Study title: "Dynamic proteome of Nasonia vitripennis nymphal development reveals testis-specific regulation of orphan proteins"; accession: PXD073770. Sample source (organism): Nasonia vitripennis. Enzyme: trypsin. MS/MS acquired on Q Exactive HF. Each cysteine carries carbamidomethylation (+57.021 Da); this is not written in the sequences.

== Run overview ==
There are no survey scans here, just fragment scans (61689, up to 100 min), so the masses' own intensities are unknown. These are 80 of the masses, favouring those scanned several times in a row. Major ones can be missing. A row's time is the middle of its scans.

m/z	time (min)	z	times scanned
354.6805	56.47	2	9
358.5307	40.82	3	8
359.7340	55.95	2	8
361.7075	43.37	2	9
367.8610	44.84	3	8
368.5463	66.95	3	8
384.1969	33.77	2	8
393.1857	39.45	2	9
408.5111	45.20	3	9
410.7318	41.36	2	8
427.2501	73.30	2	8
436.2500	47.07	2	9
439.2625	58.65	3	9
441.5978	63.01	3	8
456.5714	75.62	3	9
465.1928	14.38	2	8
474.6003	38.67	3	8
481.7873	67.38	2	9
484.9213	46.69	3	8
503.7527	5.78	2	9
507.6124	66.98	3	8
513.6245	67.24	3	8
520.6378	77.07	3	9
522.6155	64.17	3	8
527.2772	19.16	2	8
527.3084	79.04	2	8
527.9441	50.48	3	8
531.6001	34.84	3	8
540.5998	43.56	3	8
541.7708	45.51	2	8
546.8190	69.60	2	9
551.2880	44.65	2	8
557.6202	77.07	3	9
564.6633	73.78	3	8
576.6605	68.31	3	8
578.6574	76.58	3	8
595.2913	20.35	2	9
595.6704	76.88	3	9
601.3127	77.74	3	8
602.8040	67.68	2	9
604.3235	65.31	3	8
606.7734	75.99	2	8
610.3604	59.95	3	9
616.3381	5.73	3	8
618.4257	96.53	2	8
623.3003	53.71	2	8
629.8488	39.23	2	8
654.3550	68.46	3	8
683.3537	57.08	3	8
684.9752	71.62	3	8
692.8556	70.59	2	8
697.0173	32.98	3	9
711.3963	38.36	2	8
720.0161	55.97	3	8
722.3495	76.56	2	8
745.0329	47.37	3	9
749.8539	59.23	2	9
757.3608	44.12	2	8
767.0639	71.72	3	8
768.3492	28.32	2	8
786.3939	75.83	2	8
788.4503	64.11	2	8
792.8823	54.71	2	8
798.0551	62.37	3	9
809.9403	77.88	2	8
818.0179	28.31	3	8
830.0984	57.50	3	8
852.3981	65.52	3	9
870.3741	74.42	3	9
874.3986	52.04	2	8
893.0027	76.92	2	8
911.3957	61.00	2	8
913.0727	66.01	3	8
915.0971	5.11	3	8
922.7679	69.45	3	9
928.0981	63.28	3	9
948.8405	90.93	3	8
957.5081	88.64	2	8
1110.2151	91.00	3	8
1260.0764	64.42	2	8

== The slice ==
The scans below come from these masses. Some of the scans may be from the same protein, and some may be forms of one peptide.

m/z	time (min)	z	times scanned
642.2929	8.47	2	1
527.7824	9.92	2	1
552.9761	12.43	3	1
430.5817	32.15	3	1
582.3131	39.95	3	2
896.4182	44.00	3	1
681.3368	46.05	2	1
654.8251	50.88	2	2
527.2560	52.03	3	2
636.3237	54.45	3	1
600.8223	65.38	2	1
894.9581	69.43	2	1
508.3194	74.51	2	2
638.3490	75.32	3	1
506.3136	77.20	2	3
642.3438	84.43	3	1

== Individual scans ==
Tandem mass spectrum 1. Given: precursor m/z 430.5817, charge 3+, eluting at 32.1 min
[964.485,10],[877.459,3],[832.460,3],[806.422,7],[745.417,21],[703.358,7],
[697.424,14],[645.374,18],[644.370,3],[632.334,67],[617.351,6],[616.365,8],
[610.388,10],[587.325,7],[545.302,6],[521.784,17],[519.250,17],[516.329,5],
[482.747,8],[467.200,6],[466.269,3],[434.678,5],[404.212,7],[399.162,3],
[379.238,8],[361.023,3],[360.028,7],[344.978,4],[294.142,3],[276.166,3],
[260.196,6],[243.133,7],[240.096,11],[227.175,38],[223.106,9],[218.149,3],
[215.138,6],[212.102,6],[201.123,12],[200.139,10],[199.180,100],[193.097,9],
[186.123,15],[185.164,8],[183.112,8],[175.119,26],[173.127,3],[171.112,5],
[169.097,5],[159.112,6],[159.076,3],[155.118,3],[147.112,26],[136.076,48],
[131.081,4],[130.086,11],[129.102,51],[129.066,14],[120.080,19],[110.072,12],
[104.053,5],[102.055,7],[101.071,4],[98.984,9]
Peptide call: LLVSASDDKTLK
Chance of being right: 0.99
From: WDR5-like beta-propeller domain-containing protein (100114928, A0A7M7GAP0)
Peak annotations: [(129.10, "y1-18"), (130.09, "y1-17"), (147.11, "y1"), (199.18, "a2"), (227.18, "b2"), (260.20, "y2"), (482.75, "y9(2+)"), (806.42, "y7"), (877.46, "y8"), (964.49, "y9")]

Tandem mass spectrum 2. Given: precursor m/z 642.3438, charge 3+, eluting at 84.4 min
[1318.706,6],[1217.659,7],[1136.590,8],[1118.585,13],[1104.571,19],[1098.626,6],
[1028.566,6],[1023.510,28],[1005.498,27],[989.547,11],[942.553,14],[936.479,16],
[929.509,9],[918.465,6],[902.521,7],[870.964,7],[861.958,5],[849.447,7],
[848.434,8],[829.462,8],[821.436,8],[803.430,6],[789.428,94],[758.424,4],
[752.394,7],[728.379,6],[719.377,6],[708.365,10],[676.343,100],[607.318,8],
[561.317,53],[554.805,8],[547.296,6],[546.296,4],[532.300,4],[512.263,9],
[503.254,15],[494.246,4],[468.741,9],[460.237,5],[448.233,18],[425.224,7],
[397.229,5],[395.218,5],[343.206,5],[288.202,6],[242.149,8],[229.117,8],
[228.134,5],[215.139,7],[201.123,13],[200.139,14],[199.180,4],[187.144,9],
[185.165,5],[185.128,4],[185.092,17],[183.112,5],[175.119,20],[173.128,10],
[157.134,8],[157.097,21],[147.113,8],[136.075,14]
Peptide call: SPSVVHTIDSILDLCLR
Chance of being right: 0.99
From: AIMP2 thioredoxin-like domain-containing protein (100121495, A0A7M7LKF4)
Peak annotations: [(157.10, "a2"), (173.13, "internal SI-28"), (175.12, "y1"), (183.11, "internal SI-18"), (185.09, "b2"), (187.14, "internal TI-28"), (201.12, "internal SI"), (215.14, "internal TI"), (229.12, "internal ID"), (288.20, "y2"), (395.22, "y6(2+)"), (448.23, "y3"), (468.74, "b9(2+)"), (503.25, "b10-18(2+)"), (512.26, "b10(2+)"), (561.32, "y4"), (607.32, "b6"), (676.34, "y5"), (708.37, "b7"), (719.38, "y12-18(2+)"), (728.38, "y12(2+)"), (789.43, "y6"), (803.43, "b8-18"), (861.96, "y15-18(2+)"), (870.96, "y15(2+)"), (902.52, "y7"), (918.47, "b9-18"), (936.48, "b9"), (989.55, "y8"), (1005.50, "b10-18"), (1023.51, "b10"), (1104.57, "y9"), (1118.59, "b11-18"), (1136.59, "b11"), (1217.66, "y10"), (1318.71, "y11")]
Likely co-fragmented peptide: ALGVLANLVWAR/2 at m/z 641.89, with b2 185.13, b3 242.15, y6 758.42, y7 829.46, y8 942.55

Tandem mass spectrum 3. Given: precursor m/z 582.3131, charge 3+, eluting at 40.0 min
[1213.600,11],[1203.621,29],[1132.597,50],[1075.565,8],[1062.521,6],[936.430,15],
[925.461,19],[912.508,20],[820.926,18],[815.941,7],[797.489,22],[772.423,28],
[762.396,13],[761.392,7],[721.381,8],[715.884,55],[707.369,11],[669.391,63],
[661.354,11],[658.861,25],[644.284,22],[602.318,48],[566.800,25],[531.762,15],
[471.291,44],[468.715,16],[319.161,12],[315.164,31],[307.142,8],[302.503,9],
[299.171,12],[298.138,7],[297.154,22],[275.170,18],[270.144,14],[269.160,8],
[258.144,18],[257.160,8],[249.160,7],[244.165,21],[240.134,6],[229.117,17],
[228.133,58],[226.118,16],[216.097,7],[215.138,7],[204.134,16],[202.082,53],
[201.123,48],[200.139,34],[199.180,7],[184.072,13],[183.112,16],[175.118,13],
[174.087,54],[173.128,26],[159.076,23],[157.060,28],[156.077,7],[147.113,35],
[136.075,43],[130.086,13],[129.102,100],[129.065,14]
Peptide call: NSINLAGYDKPTPVQK
Chance of being right: 0.99
From: RNA helicase (A0A7M7HJJ1)
Peak annotations: [(129.07, "internal AG"), (129.10, "y1-18"), (130.09, "y1-17"), (136.08, "imm. Y"), (147.11, "y1"), (173.13, "internal SI-28"), (174.09, "a2"), (183.11, "internal SI-18"), (184.07, "b2-18"), (200.14, "internal IN-28"), (201.12, "internal SI"), (202.08, "b2"), (228.13, "internal IN"), (257.16, "y2-18"), (258.14, "y2-17"), (275.17, "y2"), (297.15, "b3-18"), (298.14, "b3-17"), (299.17, "internal NLA"), (315.16, "b3"), (471.29, "y4"), (566.80, "y10(2+)"), (602.32, "y11(2+)"), (658.86, "y12(2+)"), (669.39, "y6"), (707.37, "y13-17(2+)"), (715.88, "y13(2+)"), (772.42, "y14(2+)"), (797.49, "y7"), (815.94, "y15(2+)"), (912.51, "y8"), (1075.57, "y9"), (1132.60, "y10"), (1203.62, "y11")]

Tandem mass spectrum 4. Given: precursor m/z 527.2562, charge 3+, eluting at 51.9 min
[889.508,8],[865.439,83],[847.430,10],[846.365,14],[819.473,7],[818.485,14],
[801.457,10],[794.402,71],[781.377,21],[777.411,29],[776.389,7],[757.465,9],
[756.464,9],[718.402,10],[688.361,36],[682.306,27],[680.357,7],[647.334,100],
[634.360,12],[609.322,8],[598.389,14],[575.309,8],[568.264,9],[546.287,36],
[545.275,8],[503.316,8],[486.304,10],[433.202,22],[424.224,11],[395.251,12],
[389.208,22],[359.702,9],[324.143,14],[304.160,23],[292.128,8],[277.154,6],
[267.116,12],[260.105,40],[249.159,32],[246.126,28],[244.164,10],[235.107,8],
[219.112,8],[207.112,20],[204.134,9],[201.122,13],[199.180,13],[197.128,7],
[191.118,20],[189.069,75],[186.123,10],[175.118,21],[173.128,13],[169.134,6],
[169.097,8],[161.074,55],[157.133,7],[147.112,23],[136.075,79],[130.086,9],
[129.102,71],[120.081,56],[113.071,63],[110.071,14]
Peptide call: unidentified
Several fragments fit a peptide of similar m/z: HWPFNVISDGGKPK/3 at m/z 527.94, with y1 147.11, y2 244.16, b2 324.14, y5 486.30, b4 568.26, b5 682.31, y7 688.36, b6 781.38

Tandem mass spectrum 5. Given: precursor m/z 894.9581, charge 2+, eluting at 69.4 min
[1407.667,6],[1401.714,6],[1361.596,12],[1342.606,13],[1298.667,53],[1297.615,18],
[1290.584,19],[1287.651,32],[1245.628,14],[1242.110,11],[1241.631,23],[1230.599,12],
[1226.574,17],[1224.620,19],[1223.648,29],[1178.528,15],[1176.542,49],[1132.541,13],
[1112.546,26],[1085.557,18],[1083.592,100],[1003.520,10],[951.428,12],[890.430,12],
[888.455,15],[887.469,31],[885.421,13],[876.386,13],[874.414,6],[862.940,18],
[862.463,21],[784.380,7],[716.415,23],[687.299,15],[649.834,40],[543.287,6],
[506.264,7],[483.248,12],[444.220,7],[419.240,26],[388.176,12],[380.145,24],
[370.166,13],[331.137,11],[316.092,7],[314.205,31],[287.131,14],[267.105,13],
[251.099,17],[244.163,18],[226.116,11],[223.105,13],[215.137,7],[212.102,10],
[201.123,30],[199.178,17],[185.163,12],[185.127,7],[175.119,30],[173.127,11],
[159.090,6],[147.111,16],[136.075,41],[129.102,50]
Peptide call: unidentified

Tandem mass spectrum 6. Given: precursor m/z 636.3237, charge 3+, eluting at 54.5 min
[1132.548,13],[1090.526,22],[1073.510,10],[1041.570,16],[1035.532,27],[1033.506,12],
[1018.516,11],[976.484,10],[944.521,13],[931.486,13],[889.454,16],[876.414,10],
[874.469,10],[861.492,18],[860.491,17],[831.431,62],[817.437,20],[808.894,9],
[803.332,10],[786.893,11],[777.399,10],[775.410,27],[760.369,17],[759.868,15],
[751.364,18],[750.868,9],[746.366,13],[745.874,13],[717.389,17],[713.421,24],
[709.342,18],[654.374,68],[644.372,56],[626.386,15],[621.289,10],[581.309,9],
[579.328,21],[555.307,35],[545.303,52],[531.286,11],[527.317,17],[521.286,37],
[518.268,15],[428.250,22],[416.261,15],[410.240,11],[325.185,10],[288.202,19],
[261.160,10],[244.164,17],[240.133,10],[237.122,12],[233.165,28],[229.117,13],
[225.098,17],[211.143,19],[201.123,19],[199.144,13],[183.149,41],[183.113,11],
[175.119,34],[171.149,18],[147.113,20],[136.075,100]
Peptide call: MRPAVVYGGSNMVEQLR
Chance of being right: 0.99
From: RNA helicase (A0A7M7HJJ1)
Peak annotations: [(136.08, "imm. Y"), (171.15, "internal VV-28"), (175.12, "y1"), (199.14, "internal VV"), (201.12, "internal VE-28"), (229.12, "internal VE"), (288.20, "y2"), (416.26, "y3"), (545.30, "y4"), (555.31, "b5"), (644.37, "y5"), (654.37, "b6"), (775.41, "y6"), (817.44, "b7"), (889.45, "y7"), (931.49, "b9"), (976.48, "y8"), (1018.52, "b10"), (1033.51, "y9"), (1073.51, "y10-17"), (1090.53, "y10"), (1132.55, "b11")]

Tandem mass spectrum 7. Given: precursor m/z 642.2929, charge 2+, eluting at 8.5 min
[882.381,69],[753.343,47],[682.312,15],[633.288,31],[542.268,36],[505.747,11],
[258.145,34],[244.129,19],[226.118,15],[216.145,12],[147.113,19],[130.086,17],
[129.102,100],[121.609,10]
Peptide call: no peptide assigned

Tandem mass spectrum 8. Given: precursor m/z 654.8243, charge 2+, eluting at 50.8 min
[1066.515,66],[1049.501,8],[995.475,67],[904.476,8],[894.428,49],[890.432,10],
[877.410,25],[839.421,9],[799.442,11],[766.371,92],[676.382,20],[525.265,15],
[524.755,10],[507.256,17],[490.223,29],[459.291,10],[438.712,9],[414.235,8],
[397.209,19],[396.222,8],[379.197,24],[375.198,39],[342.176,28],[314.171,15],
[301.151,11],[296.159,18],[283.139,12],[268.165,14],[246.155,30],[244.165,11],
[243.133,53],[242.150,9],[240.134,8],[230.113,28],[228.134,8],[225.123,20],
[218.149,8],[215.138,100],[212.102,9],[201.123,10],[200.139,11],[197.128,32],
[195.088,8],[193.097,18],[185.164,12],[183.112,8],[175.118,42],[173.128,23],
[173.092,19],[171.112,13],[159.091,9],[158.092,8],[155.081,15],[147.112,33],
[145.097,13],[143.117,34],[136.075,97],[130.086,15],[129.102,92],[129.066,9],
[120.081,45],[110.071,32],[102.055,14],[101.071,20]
Peptide call: ELATQIYDEAR
Chance of being right: 0.99
From: RNA helicase (A0A7M7HJJ1)
Peak annotations: [(101.07, "imm. Q"), (102.06, "a1"), (136.08, "imm. Y"), (145.10, "internal AT-28"), (155.08, "internal AT-18"), (158.09, "y1-17"), (173.09, "internal AT"), (175.12, "y1"), (212.10, "internal TQ-18"), (215.14, "a2"), (225.12, "b2-18"), (230.11, "internal TQ"), (242.15, "internal QI"), (243.13, "b2"), (246.16, "y2"), (283.14, "internal ATQ-18"), (296.16, "b3-18"), (301.15, "internal ATQ"), (314.17, "b3"), (375.20, "y3"), (397.21, "b4-18"), (414.24, "internal LATQ"), (438.71, "y7-18(2+)"), (490.22, "y4"), (524.76, "y9-18(2+)"), (525.27, "b5-18"), (766.37, "y6"), (877.41, "y7-17"), (894.43, "y7"), (995.48, "y8"), (1066.52, "y9")]

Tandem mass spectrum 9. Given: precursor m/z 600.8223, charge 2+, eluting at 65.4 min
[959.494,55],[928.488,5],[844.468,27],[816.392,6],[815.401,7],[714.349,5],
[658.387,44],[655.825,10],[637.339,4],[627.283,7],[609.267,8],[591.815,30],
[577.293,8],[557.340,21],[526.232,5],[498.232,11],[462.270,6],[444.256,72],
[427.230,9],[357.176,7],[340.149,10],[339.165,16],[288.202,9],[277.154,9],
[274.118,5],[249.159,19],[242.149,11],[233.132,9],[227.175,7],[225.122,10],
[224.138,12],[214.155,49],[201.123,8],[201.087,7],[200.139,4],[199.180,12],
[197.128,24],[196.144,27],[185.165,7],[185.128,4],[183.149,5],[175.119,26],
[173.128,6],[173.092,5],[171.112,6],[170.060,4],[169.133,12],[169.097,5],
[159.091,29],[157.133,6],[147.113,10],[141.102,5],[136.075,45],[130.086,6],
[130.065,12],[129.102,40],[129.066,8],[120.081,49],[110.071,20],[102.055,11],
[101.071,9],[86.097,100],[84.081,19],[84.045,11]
Peptide call: QIDWTIPTAR
Chance of being right: 0.99
From: RNA helicase (A0A7M7HJJ1)
Peak annotations: [(84.05, "imm. Q-17"), (86.10, "imm. L/I"), (101.07, "a1"), (159.09, "imm. W"), (173.09, "internal TA"), (175.12, "y1"), (214.16, "a2"), (224.14, "b2-18"), (225.12, "b2-17"), (242.15, "b2"), (339.17, "b3-18"), (340.15, "b3-17"), (357.18, "b3"), (427.23, "y4-17"), (444.26, "y4"), (526.23, "b4-17"), (557.34, "y5"), (591.82, "p-18(2+)"), (627.28, "b5-17"), (658.39, "y6"), (844.47, "y7"), (959.49, "y8")]

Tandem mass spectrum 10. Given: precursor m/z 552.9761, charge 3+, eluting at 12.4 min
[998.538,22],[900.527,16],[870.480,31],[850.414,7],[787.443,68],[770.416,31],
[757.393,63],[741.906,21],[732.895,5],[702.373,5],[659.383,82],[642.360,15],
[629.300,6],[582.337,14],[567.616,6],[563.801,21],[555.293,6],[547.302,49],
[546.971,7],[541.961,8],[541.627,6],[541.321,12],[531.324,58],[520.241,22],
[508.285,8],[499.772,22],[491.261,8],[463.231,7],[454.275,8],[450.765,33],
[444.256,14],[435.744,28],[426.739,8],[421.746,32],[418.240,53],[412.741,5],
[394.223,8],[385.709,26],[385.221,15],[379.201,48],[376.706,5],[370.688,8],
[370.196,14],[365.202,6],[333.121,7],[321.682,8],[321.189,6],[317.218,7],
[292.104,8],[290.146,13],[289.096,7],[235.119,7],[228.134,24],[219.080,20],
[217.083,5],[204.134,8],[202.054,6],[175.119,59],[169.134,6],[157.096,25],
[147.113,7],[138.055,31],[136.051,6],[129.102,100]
Peptide call: unassigned

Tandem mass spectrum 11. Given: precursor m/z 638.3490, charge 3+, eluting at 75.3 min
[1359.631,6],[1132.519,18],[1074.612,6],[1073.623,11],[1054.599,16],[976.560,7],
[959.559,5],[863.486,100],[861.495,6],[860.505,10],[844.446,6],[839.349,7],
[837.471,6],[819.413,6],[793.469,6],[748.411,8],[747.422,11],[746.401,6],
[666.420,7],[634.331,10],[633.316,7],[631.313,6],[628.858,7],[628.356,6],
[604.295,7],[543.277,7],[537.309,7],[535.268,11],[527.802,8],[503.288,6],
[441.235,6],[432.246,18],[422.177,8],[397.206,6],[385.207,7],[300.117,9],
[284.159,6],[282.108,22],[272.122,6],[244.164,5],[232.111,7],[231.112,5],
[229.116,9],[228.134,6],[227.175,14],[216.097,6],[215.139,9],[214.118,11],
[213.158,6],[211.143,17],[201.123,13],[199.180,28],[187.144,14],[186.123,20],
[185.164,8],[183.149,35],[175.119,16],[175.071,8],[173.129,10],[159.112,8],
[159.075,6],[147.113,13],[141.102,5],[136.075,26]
Peptide call: not identified

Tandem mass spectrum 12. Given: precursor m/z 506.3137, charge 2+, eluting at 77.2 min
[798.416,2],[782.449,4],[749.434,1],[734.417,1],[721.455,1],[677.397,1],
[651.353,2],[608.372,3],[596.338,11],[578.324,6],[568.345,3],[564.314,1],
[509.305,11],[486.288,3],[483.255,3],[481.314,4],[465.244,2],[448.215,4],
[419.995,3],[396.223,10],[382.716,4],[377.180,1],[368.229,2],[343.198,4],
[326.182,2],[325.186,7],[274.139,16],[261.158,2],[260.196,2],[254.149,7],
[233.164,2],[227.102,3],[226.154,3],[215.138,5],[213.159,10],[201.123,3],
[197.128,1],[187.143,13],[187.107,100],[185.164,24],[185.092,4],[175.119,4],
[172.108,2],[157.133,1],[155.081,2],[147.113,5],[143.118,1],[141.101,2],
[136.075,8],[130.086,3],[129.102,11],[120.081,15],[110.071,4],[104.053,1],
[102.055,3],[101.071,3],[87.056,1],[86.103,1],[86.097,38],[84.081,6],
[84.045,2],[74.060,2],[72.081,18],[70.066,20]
Peptide call: unidentified

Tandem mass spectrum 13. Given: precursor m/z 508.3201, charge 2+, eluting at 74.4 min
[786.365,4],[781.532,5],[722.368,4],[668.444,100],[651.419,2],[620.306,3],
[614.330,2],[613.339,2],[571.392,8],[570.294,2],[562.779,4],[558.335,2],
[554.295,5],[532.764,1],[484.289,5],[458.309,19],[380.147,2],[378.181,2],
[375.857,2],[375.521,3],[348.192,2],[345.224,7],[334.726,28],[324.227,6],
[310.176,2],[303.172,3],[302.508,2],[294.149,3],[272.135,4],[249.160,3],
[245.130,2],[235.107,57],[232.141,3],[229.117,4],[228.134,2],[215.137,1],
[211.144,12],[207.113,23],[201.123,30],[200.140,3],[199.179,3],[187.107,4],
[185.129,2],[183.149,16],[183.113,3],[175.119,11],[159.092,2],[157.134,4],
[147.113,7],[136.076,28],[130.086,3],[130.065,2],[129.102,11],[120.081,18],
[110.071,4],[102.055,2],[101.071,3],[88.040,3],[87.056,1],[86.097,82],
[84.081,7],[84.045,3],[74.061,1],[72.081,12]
Peptide call: YAIPIIIGR
Chance of being right: 0.99
From: RNA helicase (A0A7M7HJJ1)
Peak annotations: [(86.10, "imm. L/I"), (136.08, "imm. Y"), (157.13, "internal AI-28"), (175.12, "y1"), (183.15, "internal IP-28"), (185.13, "internal AI"), (207.11, "a2"), (211.14, "internal IP"), (232.14, "y2"), (235.11, "b2"), (324.23, "internal IPI"), (334.73, "y6(2+)"), (345.22, "y3"), (348.19, "b3"), (458.31, "y4"), (558.34, "b5"), (571.39, "y5"), (651.42, "y6-17"), (668.44, "y6"), (781.53, "y7")]

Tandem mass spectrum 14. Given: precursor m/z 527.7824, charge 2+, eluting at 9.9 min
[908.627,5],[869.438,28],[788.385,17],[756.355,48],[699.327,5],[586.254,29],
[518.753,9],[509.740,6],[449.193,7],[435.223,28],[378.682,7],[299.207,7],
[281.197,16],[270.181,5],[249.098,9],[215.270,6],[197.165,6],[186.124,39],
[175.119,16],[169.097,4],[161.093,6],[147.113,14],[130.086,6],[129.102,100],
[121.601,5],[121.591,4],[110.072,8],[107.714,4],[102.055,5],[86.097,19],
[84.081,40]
Peptide call: GKIGLHNCR
Chance of being right: 0.99
From: RNA helicase (A0A7M7HJJ1)
Peak annotations: [(84.08, "imm. K-17"), (86.10, "imm. L/I"), (110.07, "imm. H"), (169.10, "b2-17"), (175.12, "y1"), (186.12, "b2"), (281.20, "b3-18"), (299.21, "b3"), (378.68, "y6(2+)"), (435.22, "y7(2+)"), (449.19, "y3"), (586.25, "y4"), (756.36, "y6"), (869.44, "y7")]

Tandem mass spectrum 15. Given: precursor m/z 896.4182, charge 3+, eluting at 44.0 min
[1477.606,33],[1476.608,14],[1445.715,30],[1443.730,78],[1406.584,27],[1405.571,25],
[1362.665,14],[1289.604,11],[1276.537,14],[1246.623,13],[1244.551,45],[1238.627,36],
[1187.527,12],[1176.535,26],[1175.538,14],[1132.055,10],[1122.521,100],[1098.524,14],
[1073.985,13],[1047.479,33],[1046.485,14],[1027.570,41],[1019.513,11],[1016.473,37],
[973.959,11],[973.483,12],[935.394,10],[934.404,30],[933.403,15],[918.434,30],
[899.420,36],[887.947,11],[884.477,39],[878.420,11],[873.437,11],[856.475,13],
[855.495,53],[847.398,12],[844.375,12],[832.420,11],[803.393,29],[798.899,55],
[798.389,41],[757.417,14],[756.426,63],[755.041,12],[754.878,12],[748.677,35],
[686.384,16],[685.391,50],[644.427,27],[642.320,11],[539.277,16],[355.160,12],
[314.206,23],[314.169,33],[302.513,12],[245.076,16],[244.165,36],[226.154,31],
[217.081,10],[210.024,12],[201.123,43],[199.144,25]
Peptide call: VVDEPDSFSDSPQGGDRPPLSSQGGR picked at isotope +1
Chance of being right: 0.90
From: RNA helicase (A0A7M7HJJ1)
Peak annotations: [(199.14, "b2"), (314.17, "b3"), (642.32, "y13(2+)"), (754.88, "y15(2+)"), (798.39, "y16(2+)"), (847.40, "y17-17(2+)"), (899.42, "y18(2+)"), (934.40, "b18-18(2+)"), (1016.47, "y20(2+)"), (1073.99, "y21(2+)"), (1122.52, "y22(2+)"), (1244.55, "y24(2+)")]

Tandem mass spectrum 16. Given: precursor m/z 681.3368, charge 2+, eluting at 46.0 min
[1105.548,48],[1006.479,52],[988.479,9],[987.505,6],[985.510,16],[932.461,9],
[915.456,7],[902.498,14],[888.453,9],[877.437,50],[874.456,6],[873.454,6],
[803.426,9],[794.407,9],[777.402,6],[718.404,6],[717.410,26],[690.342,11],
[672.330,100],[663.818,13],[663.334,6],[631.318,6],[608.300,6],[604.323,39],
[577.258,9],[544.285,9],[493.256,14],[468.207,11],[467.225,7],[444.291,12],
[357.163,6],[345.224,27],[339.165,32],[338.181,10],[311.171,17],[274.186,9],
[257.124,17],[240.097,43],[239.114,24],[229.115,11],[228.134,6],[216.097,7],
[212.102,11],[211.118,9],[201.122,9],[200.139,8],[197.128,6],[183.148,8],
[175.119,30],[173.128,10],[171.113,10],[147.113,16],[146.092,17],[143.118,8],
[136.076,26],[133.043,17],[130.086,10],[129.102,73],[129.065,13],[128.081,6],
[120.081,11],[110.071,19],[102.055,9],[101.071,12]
Peptide call: QQVECLCVAVR
Chance of being right: 0.99
From: AIMP2 thioredoxin-like domain-containing protein (100121495, A0A7M7LKF4)
Peak annotations: [(101.07, "a1"), (102.06, "imm. E"), (133.04, "imm. C(cam)"), (143.12, "internal VA-28"), (171.11, "internal VA"), (175.12, "y1"), (200.14, "internal QV-28"), (228.13, "internal QV"), (239.11, "b2-18"), (240.10, "b2-17"), (257.12, "b2"), (274.19, "y2"), (338.18, "b3-18"), (339.17, "b3-17"), (345.22, "y3"), (444.29, "y4"), (467.23, "b4-18"), (468.21, "b4-17"), (604.32, "y5"), (608.30, "y10-18(2+)"), (672.33, "p-18(2+)"), (717.41, "y6"), (877.44, "y7"), (1006.48, "y8"), (1105.55, "y9")]

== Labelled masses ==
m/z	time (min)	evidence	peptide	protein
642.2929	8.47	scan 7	unknown	-
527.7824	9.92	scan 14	GKIGLHNCR	RNA helicase (A0A7M7HJJ1)
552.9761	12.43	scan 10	unknown	-
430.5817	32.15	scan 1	LLVSASDDKTLK	WDR5-like beta-propeller domain-containing protein (A0A7M7GAP0)
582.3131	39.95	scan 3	NSINLAGYDKPTPVQK	RNA helicase (A0A7M7HJJ1)
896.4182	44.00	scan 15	VVDEPDSFSDSPQGGDRPPLSSQGGR picked at isotope +1	RNA helicase (A0A7M7HJJ1)
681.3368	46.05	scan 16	QQVECLCVAVR	AIMP2 thioredoxin-like domain-containing protein (A0A7M7LKF4)
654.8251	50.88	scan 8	ELATQIYDEAR	RNA helicase (A0A7M7HJJ1)
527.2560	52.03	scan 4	unknown	-
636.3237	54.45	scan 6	MRPAVVYGGSNMVEQLR	RNA helicase (A0A7M7HJJ1)
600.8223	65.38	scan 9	QIDWTIPTAR	RNA helicase (A0A7M7HJJ1)
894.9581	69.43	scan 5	unknown	-
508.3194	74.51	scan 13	YAIPIIIGR	RNA helicase (A0A7M7HJJ1)
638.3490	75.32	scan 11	unknown	-
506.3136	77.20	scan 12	unknown	-
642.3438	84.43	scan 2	SPSVVHTIDSILDLCLR	AIMP2 thioredoxin-like domain-containing protein (A0A7M7LKF4)

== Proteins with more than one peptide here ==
- Scans 2 and 16: 2 peptides of AIMP2 thioredoxin-like domain-containing protein (100121495, A0A7M7LKF4). These scans cover residues 86-96 and 229-245 of its 314 residues.
- Scans 3, 6, 8, 9, 13, 14 and 15: 7 peptides of RNA helicase (A0A7M7HJJ1). These scans cover residues 47-72, 184-193, 244-268, 323-333, 341-357 and 380-388 of its 713 residues.